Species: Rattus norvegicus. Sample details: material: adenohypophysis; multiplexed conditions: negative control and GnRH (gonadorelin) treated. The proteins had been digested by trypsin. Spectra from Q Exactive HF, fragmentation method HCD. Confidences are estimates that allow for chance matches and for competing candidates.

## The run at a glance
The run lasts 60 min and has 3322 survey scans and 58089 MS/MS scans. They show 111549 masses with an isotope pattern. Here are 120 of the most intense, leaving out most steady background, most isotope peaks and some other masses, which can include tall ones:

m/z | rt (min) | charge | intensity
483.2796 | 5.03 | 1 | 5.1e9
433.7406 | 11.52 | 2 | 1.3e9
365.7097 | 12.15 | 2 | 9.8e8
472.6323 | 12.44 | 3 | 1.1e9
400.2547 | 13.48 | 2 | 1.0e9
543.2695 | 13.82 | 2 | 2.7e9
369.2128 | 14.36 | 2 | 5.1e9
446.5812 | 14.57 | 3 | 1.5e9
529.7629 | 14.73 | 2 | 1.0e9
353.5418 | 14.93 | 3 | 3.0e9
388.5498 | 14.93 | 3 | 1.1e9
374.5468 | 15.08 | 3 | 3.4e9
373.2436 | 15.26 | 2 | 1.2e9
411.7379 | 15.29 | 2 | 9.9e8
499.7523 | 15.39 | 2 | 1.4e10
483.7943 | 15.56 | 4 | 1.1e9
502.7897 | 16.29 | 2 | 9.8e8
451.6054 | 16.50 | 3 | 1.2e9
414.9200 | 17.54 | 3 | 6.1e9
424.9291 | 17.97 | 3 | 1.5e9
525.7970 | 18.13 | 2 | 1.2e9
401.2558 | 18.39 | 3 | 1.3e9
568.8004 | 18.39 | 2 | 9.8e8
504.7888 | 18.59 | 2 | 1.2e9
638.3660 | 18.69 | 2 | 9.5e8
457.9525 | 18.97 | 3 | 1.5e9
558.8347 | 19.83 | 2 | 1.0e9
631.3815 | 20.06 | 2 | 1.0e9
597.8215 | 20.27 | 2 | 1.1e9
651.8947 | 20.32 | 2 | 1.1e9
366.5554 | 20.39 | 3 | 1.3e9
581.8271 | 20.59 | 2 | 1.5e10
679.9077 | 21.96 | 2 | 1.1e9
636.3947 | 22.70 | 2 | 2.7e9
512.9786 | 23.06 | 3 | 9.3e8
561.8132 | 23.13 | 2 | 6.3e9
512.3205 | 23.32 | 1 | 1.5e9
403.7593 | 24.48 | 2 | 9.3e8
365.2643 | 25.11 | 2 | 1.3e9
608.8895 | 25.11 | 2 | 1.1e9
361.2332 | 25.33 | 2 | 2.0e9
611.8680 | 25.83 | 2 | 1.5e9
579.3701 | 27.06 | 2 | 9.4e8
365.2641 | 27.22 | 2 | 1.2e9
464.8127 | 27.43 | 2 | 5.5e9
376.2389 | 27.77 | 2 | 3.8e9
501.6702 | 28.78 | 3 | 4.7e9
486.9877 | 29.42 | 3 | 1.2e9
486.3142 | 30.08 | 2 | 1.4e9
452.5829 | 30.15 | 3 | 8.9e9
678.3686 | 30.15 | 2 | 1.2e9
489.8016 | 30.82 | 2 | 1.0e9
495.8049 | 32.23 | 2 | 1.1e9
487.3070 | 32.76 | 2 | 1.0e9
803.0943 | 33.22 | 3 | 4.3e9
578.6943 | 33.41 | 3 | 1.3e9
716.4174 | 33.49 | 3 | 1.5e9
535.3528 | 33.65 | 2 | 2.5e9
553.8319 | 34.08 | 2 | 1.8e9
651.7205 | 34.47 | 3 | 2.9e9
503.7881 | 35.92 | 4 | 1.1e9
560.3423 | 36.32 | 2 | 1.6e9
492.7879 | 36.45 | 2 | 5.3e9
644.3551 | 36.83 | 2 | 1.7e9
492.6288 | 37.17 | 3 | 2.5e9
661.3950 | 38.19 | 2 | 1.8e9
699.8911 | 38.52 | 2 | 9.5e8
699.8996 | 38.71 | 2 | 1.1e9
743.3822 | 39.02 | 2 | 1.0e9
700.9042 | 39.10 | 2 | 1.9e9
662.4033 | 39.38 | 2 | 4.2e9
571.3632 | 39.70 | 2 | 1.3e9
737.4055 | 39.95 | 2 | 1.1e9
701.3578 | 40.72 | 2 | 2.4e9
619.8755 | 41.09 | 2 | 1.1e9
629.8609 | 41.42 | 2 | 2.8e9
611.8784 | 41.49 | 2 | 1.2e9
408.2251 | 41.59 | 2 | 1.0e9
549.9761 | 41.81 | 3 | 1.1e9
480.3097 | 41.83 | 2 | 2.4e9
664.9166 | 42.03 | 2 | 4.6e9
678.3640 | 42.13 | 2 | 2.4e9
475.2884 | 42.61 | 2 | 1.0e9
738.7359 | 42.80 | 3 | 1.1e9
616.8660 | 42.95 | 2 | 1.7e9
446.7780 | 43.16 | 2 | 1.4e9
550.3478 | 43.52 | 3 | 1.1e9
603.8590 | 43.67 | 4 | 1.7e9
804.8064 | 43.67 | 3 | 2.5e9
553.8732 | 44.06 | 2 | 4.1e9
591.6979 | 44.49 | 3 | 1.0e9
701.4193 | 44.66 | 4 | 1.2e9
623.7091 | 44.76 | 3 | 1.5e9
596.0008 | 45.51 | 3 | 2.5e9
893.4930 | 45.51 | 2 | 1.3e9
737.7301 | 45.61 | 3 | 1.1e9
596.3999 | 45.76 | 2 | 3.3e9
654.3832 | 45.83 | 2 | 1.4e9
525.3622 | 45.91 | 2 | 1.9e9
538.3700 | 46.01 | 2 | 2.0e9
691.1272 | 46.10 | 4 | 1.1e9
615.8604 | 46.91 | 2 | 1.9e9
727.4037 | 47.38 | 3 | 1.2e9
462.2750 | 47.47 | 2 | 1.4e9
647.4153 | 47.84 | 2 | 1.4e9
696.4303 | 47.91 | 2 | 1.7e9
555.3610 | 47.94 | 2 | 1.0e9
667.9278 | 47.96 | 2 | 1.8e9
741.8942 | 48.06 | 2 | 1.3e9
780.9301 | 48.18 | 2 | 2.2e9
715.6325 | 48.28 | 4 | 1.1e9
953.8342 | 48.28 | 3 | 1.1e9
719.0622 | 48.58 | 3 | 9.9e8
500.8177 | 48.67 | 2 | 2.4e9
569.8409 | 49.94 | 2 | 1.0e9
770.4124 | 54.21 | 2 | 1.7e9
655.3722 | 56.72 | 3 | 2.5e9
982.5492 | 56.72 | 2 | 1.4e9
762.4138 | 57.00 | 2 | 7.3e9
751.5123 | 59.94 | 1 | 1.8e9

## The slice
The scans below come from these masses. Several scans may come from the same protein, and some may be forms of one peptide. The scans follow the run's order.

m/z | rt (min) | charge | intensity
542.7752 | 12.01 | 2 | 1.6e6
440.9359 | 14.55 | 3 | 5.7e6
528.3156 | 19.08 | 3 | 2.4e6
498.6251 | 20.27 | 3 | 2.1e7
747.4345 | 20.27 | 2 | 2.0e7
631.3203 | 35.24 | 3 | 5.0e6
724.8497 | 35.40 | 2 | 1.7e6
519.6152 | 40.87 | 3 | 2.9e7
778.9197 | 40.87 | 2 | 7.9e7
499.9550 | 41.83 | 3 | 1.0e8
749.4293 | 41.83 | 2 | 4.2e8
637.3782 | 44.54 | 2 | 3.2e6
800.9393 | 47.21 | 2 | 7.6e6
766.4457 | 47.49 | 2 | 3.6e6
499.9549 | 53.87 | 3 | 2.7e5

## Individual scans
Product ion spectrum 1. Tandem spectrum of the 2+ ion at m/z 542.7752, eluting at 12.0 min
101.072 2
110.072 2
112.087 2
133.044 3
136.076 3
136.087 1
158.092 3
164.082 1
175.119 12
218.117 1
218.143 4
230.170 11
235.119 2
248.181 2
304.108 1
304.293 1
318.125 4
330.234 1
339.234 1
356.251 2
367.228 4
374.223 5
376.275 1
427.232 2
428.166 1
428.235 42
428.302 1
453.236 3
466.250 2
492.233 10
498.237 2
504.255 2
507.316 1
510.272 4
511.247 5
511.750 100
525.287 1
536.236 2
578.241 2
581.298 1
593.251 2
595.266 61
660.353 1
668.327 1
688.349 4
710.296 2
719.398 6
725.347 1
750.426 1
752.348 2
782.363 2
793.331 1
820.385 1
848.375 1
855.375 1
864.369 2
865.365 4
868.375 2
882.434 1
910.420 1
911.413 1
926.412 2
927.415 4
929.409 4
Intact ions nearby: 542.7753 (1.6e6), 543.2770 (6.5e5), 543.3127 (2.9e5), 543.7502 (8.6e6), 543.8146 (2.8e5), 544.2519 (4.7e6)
Possible identities:
1. (tmt)-GMYSGGQR (90%)
From: Proline-rich coiled-coil 2B (Prrc2b, D3ZZ51)
Ion assignments:
175.119	y1
230.170	whole tag
158.092	y1-NH3
136.076	imm Y
112.087	imm R-NH3
504.255	y5
782.363	b6
101.072	imm Q
725.347	b5
668.327	b4
581.298	b3
910.420	b7
882.434	a7

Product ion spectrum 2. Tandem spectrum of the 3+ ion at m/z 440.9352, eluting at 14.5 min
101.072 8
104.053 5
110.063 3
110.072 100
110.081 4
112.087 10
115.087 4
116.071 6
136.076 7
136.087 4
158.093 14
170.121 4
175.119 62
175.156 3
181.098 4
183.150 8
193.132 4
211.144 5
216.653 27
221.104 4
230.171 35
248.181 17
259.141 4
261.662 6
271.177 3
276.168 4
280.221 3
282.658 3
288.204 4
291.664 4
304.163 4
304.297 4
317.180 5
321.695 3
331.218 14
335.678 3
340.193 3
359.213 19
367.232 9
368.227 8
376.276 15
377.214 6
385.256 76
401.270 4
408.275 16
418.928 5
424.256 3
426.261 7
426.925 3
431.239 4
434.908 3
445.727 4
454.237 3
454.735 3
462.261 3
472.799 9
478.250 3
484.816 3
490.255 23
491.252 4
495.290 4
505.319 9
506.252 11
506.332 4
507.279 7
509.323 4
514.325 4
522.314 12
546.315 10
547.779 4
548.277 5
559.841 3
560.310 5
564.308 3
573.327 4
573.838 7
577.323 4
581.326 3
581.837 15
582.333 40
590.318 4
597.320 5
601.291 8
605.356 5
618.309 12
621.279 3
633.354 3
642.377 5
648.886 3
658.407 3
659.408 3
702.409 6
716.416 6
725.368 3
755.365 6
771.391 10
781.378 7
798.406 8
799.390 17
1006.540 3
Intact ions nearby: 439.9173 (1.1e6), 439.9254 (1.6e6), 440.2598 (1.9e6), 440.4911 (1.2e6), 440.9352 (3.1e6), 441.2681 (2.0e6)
Possible identities:
1. (tmt)-K(tmt)LDETTR (90%)
From: Bromodomain containing 7 (Brd7, A0A0G2JTM7)
Ion assignments:
175.119	y1
230.171	whole tag
408.275	b3^2+
158.093	y1-NH3
506.252	y4
112.087	imm R-NH3
472.799	b4^2+
573.838	b6^2+
377.214	y3
276.168	y2
259.141	y2-NH3
621.279	y5

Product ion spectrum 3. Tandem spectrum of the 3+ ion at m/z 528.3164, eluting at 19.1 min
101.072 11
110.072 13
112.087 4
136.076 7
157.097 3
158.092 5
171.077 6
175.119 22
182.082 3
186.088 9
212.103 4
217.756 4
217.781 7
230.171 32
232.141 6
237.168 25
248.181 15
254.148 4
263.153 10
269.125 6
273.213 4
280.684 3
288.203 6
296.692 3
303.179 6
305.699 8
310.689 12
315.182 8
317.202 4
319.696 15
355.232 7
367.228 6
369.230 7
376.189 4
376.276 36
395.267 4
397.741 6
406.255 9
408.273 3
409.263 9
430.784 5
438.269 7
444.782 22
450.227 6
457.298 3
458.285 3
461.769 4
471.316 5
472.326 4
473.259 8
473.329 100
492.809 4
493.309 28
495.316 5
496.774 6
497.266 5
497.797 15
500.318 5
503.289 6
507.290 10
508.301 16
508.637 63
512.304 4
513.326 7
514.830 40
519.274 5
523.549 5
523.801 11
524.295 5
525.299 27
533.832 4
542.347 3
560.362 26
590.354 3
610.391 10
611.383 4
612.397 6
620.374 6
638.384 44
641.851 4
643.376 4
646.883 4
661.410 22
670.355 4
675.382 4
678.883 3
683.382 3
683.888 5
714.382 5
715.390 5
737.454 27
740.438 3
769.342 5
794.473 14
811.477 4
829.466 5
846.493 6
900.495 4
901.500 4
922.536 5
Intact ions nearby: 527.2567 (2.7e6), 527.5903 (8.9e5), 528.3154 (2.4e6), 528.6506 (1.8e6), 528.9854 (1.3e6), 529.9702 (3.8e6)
Possible identities:
1. (tmt)-HASLVGQTSPK(tmt) (99%)
From: Nucleolar protein 58 (Nop58, Q9QZ86)
Ion assignments:
473.329	y2
638.384	b4
376.276	y1
230.171	whole tag
525.299	b3
737.454	b5
560.362	y3
237.168	y2^2+
661.410	y4
319.696	b4^2+
794.473	b6
110.072	imm H
310.689	b4-H2O^2+
101.072	imm Q
507.290	b3-H2O
263.153	b3^2+
610.391	a4
186.088	internal GQ
369.230	b5^2+
438.269	b2
620.374	b4-H2O
846.493	y6
397.741	b6^2+
503.289	b8-H2O^2+
367.228	b1
922.536	b7
829.466	y6-NH3
158.092	internal GQ-CO
461.769	b7^2+
254.148	b3-H2O^2+
542.347	y3-H2O
157.097	internal VG
280.684	y3^2+

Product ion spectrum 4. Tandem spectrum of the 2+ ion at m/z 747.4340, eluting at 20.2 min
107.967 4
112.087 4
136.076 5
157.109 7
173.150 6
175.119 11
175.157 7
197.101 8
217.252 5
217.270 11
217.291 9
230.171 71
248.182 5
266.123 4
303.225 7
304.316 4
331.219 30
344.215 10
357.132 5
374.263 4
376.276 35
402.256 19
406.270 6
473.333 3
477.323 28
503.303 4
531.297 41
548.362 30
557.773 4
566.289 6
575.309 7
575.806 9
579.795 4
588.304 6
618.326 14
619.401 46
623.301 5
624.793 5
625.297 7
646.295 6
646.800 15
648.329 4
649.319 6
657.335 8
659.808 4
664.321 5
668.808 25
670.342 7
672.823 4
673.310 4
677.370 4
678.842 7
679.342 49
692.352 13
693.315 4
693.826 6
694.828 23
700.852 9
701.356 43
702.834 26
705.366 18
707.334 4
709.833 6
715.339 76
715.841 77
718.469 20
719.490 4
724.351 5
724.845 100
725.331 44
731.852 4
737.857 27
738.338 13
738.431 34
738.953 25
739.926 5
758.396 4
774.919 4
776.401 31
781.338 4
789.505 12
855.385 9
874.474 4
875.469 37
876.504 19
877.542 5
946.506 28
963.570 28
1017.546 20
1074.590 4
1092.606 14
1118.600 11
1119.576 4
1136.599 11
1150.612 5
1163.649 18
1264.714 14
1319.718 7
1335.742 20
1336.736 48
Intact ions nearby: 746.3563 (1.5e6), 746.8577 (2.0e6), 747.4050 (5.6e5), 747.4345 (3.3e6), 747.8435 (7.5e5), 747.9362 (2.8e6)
Possible identities:
1. (tmt)-TAESSAVAATK(tmt) (99%)
From: NADH dehydrogenase [ubiquinone] 1 alpha subcomplex subunit 7 (Ndufa7, F7FE81)
Ion assignments:
230.171	whole tag
619.401	y4
531.297	b3
875.469	b7
376.276	y1
738.431	p-H2O^2+
776.401	b6
331.219	b1
548.362	y3
477.323	y2
963.570	y8
946.506	b8
1017.546	b9
718.469	y5
402.256	b2
705.366	b5
1163.649	y10
618.326	b4
1092.606	y9
789.505	y6
1118.600	b10
303.225	a1
374.263	a2
503.303	a3
1074.590	y9-H2O
677.370	a5
758.396	b6-H2O

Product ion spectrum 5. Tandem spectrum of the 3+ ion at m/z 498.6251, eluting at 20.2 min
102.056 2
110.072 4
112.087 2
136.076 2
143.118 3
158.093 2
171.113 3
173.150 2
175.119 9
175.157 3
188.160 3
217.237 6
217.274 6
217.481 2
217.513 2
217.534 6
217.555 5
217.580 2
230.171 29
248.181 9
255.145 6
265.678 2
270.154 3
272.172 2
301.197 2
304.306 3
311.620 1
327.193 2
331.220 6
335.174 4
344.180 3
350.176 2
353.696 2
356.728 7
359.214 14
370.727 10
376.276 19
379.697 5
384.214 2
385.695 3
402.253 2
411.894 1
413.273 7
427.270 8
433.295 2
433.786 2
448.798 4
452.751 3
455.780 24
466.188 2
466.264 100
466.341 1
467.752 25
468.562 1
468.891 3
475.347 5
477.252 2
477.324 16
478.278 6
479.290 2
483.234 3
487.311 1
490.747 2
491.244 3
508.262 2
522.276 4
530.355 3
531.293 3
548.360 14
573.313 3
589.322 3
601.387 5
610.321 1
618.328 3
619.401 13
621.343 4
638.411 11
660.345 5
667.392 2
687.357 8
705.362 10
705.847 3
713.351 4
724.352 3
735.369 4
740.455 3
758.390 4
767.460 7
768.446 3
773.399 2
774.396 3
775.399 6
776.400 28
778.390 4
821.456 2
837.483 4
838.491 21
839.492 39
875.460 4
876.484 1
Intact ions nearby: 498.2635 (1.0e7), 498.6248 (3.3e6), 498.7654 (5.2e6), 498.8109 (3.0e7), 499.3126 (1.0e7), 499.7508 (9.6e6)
Same neutral mass as scan 4, at another charge and at about the same time. Shared peaks include scan 4's b4, b5, b6, b7, y1, y2, y3 and y4.
Possible identities:
1. (tmt)-TAESSAVAATK(tmt) (99%)
From: NADH dehydrogenase [ubiquinone] 1 alpha subcomplex subunit 7 (Ndufa7, F7FE81)
Ion assignments:
230.171	whole tag
776.400	b6
376.276	y1
477.324	y2
548.360	y3
619.401	y4
705.362	b5
687.357	b5-H2O
331.220	b1
601.387	y4-H2O
875.460	b7
758.390	b6-H2O
531.293	b3
530.355	y3-H2O
573.313	y10-H2O^2+
618.328	b4
301.197	y4-H2O^2+
265.678	y3-H2O^2+
102.056	imm E
402.253	b2

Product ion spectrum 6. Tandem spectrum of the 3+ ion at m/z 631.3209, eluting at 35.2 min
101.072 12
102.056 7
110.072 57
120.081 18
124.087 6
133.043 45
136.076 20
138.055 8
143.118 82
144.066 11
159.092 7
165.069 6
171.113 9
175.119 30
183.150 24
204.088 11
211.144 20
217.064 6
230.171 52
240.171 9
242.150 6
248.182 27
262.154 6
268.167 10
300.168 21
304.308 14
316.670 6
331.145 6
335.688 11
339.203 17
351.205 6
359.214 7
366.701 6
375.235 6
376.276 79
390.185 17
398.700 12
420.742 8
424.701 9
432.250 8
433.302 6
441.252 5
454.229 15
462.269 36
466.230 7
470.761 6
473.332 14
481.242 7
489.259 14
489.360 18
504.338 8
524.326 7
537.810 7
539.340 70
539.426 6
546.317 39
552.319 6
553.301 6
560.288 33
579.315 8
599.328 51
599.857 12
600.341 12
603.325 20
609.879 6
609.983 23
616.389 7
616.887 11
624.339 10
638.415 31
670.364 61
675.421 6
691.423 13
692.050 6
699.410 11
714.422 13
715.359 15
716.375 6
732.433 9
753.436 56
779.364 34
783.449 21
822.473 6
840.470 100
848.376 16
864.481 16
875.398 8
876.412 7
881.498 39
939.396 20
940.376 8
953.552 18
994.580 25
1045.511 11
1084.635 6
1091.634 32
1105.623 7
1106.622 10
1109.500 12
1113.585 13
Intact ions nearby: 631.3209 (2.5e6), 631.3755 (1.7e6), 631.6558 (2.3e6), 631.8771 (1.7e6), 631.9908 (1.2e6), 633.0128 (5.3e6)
Possible identities:
1. (tmt)-EMAAM(ox)C(cam)LGLAHSLSR (60%)
2. (tmt)-EM(ox)AAMC(cam)LGLAHSLSR (40%)
From: Nucleolar protein 58 (Nop58, Q9QZ86)
Ion assignments, assuming the first:
840.470	y8
670.364	y6
110.072	imm H
230.171	whole tag
599.328	y5
133.043	imm C(cam)
462.269	y4
779.364	b5
175.119	y1
609.983	p-CH4SO^3+
300.168	y5^2+
783.449	y7
939.396	b6
953.552	y9
1113.585	y10
1109.500	b8
1045.511	b8-CH4SO
335.688	y6^2+
420.742	y8^2+
875.398	b6-CH4SO
359.214	b1
102.056	imm E
331.145	internal C(cam)LG
262.154	y2
375.235	y3
242.150	internal GLA

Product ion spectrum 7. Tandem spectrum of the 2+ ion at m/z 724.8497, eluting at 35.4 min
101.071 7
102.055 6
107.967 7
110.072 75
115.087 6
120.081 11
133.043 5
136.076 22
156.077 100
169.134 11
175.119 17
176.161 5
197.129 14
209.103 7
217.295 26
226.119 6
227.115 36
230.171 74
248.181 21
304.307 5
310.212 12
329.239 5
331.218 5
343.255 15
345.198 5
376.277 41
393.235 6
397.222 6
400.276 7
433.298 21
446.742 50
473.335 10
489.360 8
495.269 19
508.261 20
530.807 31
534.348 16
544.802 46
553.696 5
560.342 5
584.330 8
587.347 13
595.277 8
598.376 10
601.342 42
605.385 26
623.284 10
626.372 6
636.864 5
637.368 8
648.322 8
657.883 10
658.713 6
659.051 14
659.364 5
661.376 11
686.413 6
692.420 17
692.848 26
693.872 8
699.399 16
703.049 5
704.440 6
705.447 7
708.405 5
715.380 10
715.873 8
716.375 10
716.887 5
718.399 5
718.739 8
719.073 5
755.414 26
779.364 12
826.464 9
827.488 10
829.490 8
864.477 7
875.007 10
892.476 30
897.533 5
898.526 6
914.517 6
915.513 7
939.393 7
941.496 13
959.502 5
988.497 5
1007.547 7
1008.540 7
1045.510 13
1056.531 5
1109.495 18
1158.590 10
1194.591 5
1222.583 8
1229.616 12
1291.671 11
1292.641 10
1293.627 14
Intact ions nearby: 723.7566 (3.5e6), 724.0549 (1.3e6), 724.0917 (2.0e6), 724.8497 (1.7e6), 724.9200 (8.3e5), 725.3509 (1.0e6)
Possible identities:
1. (tmt)-EM(ox)AAMC(cam)LGLAH (95%)
From: Nucleolar protein 58 (Nop58, Q9QZ86)
Ion assignments:
156.077	y1
110.072	imm H
230.171	whole tag
227.115	y2
692.848	p-CH4SO^2+
1109.495	b8
1293.627	b10
1045.510	b8-CH4SO
1229.616	b10-CH4SO
779.364	b5
1158.590	b9-CH4SO
648.322	b4
1222.583	b9
209.103	y2-H2O
939.393	b6
397.222	y4
102.055	imm E
133.043	imm C(cam)
331.218	a1
1194.591	a9

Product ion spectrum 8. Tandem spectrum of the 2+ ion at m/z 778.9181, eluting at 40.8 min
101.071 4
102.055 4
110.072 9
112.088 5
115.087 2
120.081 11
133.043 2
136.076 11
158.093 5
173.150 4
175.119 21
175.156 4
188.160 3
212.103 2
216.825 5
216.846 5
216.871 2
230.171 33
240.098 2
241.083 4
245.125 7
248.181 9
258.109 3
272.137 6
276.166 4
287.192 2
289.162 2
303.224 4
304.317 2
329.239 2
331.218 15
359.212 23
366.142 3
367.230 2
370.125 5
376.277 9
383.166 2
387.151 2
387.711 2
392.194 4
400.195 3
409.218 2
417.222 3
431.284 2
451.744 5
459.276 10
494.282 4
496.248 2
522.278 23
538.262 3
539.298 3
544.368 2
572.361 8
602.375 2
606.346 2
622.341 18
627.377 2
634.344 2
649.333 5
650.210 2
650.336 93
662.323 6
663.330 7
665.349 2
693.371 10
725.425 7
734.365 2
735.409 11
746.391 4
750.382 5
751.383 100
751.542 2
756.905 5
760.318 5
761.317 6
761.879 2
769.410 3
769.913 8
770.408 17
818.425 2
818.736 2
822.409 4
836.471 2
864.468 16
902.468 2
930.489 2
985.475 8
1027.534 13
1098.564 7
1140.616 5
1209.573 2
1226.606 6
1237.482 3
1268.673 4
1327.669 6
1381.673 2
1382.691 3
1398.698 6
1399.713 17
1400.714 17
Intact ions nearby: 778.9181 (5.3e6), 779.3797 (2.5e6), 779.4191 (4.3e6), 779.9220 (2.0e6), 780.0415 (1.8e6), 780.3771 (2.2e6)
Possible identities:
1. (tmt)-TQLYEYLQNR (99%)
From: Nucleolar protein 58 (Nop58, Q9QZ86)
Ion assignments:
230.171	whole tag
175.119	y1
770.408	p-NH3^2+
864.468	b5
331.218	b1
1027.534	b6
136.076	imm Y
693.371	y5
459.276	b2
985.475	y7
572.361	b3
769.913	p-H2O^2+
1098.564	y8
272.137	y2-NH3
1226.606	y9
1140.616	b7
158.093	y1-NH3
112.088	imm R-NH3
303.224	a1
822.409	y6
102.055	imm E
101.071	imm Q
1268.673	b8
417.222	y3
400.195	y3-NH3
544.368	a3
289.162	y2
431.284	a2
836.471	a5

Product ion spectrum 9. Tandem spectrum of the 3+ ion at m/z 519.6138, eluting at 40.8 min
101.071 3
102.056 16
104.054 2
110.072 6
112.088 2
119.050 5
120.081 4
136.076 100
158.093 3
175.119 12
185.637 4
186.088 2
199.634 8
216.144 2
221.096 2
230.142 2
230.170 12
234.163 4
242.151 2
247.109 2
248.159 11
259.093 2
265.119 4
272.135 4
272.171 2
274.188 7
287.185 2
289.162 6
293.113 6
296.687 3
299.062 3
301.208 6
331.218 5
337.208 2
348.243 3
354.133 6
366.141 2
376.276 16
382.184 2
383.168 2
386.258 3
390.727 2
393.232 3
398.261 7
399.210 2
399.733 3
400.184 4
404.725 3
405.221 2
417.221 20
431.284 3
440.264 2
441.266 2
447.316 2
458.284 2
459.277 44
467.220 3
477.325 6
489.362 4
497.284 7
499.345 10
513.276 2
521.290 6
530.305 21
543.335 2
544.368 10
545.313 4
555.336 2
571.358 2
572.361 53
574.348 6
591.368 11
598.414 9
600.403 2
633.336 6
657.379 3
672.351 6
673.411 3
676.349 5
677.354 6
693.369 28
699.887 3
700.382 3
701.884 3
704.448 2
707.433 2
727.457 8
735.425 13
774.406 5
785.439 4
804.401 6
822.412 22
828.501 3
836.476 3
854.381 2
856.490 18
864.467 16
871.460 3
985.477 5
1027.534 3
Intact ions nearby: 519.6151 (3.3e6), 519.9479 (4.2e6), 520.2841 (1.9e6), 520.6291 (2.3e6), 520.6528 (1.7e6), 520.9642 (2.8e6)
The same neutral mass as scan 8, at another charge and at about the same time. The peaks in common include that scan's b5, b6, y1, y2, y3, y5, y6 and y7.
Possible identities:
1. (tmt)-TQLYEYLQNR (99%)
From: Nucleolar protein 58 (Nop58, Q9QZ86)
Ion assignments:
136.076	imm Y
572.361	b3
459.277	b2
693.369	y5
822.412	y6
530.305	y4
417.221	y3
102.056	imm E
864.467	b5
735.425	b4
230.170	whole tag
175.119	y1
544.368	a3
289.162	y2
293.113	internal YE
804.401	y6-H2O
331.218	b1
985.477	y7
272.135	y2-NH3
265.119	internal YE-CO
101.071	imm Q
1027.534	b6
431.284	a2
158.093	y1-NH3
836.476	a5
707.433	a4
513.276	y4-NH3
441.266	b2-H2O
112.088	imm R-NH3
399.210	y3-H2O
242.151	internal QL
555.336	b3-NH3

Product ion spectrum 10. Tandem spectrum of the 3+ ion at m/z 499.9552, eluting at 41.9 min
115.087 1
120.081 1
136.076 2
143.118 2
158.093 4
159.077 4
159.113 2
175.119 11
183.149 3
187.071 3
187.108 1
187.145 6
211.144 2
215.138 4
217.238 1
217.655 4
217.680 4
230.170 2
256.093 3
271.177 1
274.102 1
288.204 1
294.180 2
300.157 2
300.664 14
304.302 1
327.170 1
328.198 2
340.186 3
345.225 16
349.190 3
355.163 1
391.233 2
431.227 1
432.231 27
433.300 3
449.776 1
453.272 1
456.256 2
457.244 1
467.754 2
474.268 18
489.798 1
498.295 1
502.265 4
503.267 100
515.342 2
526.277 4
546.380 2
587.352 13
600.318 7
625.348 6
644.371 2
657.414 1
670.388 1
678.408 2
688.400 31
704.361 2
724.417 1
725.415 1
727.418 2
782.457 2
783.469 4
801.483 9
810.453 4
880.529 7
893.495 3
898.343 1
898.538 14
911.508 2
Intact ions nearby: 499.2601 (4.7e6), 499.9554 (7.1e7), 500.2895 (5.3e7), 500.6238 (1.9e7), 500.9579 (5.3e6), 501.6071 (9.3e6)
Possible identities:
1. (tmt)-SDAPPLTLEGIR (99%)
From: Acyl carrier protein (Ndufab1, A6I8V9)
Ion assignments:
503.267	b3
688.400	y6
432.231	b2
474.268	y4
345.225	y3
898.538	y8
587.352	y5
175.119	y1
801.483	y7
880.529	y8-H2O
600.318	b4
187.145	internal LT-CO
810.453	b6
783.469	y7-H2O
159.077	internal DA-CO
215.138	internal LT
158.093	y1-NH3
893.495	b7-H2O
183.149	internal PL-CO
187.071	internal DA
456.256	y4-H2O
211.144	internal PL
294.180	y5^2+
230.170	whole tag
328.198	y3-NH3
911.508	b7
300.157	internal LEG
271.177	y2-NH3
670.388	y6-H2O
288.204	y2
498.295	y9^2+
457.244	y4-NH3
449.776	y8^2+

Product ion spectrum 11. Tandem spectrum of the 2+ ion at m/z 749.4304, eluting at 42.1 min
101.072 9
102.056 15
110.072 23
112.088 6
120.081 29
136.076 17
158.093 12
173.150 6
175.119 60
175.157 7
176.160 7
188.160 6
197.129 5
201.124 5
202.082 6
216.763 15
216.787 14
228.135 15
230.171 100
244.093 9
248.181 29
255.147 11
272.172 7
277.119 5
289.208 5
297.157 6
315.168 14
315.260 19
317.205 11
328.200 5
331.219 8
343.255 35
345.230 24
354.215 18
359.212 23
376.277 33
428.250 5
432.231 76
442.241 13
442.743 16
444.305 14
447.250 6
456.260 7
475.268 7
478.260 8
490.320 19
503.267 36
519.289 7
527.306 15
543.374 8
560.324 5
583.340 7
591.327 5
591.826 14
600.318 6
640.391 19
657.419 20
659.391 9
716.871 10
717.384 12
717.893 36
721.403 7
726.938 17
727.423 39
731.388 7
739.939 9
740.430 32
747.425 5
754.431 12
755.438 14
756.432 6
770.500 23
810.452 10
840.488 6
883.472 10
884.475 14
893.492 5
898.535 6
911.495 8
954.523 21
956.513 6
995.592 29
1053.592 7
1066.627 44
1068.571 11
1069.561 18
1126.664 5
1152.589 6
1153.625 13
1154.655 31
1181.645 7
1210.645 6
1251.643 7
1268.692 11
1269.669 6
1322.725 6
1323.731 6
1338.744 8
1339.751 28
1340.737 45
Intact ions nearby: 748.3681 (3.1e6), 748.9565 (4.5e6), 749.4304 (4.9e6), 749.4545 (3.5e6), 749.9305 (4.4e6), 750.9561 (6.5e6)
Same neutral mass as scan 10, at another charge and at about the same time. The peaks in common include scan 10's b2, b3, b4, b6, b7, y1, y3 and y8.
Possible identities:
1. (tmt)-SDAPPLTLEGIR (99%)
From: Acyl carrier protein (Ndufab1, A6I8V9)
Ion assignments:
230.171	whole tag
432.231	b2
175.119	y1
1066.627	y10
503.267	b3
740.430	p-H2O^2+
995.592	y9
345.230	y3
102.056	imm E
1153.625	b9
158.093	y1-NH3
317.205	b1
810.452	b6
911.495	b7
456.260	y4-H2O
475.268	a3
1181.645	y11
1323.731	b11
600.318	b4
898.535	y8
1210.645	b10
112.088	imm R-NH3
289.208	a1
591.327	y11^2+
328.200	y3-NH3
893.492	b7-H2O

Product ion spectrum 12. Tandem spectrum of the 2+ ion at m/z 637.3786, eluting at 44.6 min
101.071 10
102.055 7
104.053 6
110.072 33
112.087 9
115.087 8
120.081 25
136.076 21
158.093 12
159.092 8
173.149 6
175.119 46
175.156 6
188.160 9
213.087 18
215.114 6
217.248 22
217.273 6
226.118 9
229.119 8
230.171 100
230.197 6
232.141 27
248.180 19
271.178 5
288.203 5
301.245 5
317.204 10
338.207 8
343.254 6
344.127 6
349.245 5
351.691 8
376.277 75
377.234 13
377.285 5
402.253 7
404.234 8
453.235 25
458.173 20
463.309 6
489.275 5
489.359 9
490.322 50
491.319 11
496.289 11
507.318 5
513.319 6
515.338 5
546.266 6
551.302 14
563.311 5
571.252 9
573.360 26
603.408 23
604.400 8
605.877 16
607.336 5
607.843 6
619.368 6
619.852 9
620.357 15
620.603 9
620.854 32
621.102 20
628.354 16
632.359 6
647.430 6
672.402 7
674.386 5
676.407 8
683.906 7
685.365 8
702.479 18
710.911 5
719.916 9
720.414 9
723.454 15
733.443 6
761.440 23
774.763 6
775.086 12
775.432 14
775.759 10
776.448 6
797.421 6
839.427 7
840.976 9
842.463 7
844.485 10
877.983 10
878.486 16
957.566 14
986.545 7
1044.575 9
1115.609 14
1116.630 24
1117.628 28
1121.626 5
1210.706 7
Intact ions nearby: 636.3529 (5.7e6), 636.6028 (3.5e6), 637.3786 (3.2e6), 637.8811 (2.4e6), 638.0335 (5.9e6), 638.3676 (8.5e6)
Possible identities:
1. (tmt)-SSFPLPQLR (99%)
From: Proline-rich coiled-coil 2B (Prrc2b, D3ZZ51)
Ion assignments:
230.171	whole tag
175.119	y1
120.081	imm F
761.440	b5
723.454	y6
957.566	y8
551.302	b3
158.093	y1-NH3
496.289	y4-NH3
317.204	b1
101.071	imm Q
112.087	imm R-NH3
404.234	b2
986.545	b7
733.443	a5
513.319	y4
271.178	y2-NH3
288.203	y2

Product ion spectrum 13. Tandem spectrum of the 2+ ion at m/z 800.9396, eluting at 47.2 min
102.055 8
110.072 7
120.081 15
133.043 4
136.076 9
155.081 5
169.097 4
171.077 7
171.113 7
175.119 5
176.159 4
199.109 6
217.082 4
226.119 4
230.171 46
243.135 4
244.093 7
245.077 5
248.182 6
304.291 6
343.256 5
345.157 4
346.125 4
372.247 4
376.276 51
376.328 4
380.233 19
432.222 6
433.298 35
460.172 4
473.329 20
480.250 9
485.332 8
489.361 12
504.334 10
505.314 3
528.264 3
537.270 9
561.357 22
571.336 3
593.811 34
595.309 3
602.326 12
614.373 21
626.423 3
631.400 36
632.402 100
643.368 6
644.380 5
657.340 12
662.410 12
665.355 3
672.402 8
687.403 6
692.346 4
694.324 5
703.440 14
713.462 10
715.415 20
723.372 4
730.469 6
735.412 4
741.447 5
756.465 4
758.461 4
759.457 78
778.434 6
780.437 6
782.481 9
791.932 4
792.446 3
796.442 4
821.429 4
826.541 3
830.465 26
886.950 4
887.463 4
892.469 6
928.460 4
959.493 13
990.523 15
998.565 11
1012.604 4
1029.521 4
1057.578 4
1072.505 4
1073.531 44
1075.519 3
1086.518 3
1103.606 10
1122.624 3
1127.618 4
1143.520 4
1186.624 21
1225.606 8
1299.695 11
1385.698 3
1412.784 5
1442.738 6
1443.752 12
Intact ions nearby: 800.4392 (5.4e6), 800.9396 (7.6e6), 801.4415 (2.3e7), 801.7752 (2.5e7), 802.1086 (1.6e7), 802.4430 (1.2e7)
Possible identities:
1. (tmt)-GEEFLSAFDK(tmt) (45%)
From: Proline-rich coiled-coil 2B (Prrc2b, D3ZZ51), if the peptide is right
Ion assignments:
376.276	y1
230.171	whole tag
120.081	imm F
102.055	imm E
1225.606	b9
892.469	b6
778.434	y5-H2O
796.442	y5
692.346	b4
791.932	p-H2O^2+

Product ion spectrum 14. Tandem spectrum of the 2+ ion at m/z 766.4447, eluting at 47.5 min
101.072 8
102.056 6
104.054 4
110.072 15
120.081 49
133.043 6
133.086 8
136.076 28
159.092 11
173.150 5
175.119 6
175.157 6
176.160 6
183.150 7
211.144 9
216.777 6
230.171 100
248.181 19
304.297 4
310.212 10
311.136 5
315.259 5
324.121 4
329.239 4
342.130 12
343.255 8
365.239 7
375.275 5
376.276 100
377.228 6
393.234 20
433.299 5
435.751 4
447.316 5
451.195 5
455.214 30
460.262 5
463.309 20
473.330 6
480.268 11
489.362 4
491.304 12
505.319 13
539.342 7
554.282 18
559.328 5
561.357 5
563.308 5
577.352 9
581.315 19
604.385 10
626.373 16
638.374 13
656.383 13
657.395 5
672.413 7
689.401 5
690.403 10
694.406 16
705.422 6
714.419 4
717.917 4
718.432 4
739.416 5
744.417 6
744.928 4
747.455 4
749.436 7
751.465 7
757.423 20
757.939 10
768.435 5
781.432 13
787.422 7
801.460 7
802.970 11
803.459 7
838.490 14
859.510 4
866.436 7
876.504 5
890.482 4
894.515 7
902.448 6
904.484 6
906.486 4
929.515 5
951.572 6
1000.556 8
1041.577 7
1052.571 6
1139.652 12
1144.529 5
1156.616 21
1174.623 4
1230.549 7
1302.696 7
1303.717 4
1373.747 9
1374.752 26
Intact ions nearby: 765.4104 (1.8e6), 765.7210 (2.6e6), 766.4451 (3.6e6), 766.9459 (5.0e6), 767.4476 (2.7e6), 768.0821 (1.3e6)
Possible identities:
1. (tmt)-YSTLSLFDK(tmt) (99%)
From: Proline-rich coiled-coil 2B (Prrc2b, D3ZZ51)
Ion assignments:
230.171	whole tag
376.276	y1
120.081	imm F
136.076	imm Y
1156.616	b8
393.234	b1
581.315	b3
694.406	b4
838.490	y5
781.432	b5
638.374	y3
1139.652	y8
491.304	y2
480.268	b2
757.939	p-NH3^2+
1041.577	b7
894.515	b6
365.239	a1
751.465	y4
951.572	y6
876.504	b6-H2O
563.308	b3-H2O

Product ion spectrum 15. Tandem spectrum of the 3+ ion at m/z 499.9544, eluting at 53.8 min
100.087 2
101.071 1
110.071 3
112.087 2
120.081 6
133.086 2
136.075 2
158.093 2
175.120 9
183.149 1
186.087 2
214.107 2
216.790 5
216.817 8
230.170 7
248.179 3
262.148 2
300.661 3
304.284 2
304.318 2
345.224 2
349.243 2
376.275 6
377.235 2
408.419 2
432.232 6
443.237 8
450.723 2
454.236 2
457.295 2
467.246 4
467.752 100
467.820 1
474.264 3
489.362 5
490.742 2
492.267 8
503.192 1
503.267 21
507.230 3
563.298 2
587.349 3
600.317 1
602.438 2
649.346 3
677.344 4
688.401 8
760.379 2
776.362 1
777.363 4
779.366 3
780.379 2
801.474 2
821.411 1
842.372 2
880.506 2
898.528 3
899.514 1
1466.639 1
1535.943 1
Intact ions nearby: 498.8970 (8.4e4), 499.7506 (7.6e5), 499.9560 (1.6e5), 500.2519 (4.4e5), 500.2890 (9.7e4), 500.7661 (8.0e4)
The same precursor as scan 10, but 12 min later. Recurring here: that scan's b4, y1, y3, y4, y5, y6, y7 and y8.
Possible identities:
1. (tmt)-SDAPPLTLEGIR (99%)
From: Acyl carrier protein (Ndufab1, A6I8V9)
Ion assignments:
503.267	b3
175.120	y1
688.401	y6
230.170	whole tag
432.232	b2
898.528	y8
587.349	y5
474.264	y4
801.474	y7
345.224	y3
158.093	y1-NH3
112.087	imm R-NH3
600.317	b4

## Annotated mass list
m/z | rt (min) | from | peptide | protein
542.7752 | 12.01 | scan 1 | (tmt)-GMYSGGQR | Prrc2b
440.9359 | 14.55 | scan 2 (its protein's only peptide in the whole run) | (tmt)-K(tmt)LDETTR | Brd7 (rests on one peptide)
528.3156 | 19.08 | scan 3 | (tmt)-HASLVGQTSPK(tmt) | Nop58
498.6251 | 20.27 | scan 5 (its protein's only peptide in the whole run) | (tmt)-TAESSAVAATK(tmt) | Ndufa7 (rests on one peptide)
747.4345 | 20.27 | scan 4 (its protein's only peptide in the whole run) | (tmt)-TAESSAVAATK(tmt) | Ndufa7 (rests on one peptide)
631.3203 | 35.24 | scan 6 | (tmt)-EMAAM(ox)C(cam)LGLAHSLSR (site uncertain) | Nop58
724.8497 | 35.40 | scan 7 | (tmt)-EM(ox)AAMC(cam)LGLAH | Nop58
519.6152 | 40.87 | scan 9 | (tmt)-TQLYEYLQNR | Nop58
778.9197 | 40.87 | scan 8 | (tmt)-TQLYEYLQNR | Nop58
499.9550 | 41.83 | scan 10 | (tmt)-SDAPPLTLEGIR | Ndufab1
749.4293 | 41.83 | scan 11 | (tmt)-SDAPPLTLEGIR | Ndufab1
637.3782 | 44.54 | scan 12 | (tmt)-SSFPLPQLR | Prrc2b
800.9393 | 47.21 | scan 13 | (tmt)-GEEFLSAFDK(tmt) (only a guess) | Prrc2b, if the peptide is right
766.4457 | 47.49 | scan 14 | (tmt)-YSTLSLFDK(tmt) | Prrc2b
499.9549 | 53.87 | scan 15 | (tmt)-SDAPPLTLEGIR | Ndufab1

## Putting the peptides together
- Scans 1, 12 and 14: 3 peptides of Proline-rich coiled-coil 2B (Prrc2b, D3ZZ51). These scans cover residues 18-26, 301-309 and 1123-1130 of its 2240 residues. Scan 13 may belong here too.
- Scans 3, 6, 7, 8 and 9: 4 peptides of Nucleolar protein 58 (Nop58, Q9QZ86). These scans cover residues 134-148, 269-278 and 343-353 of its 534 residues.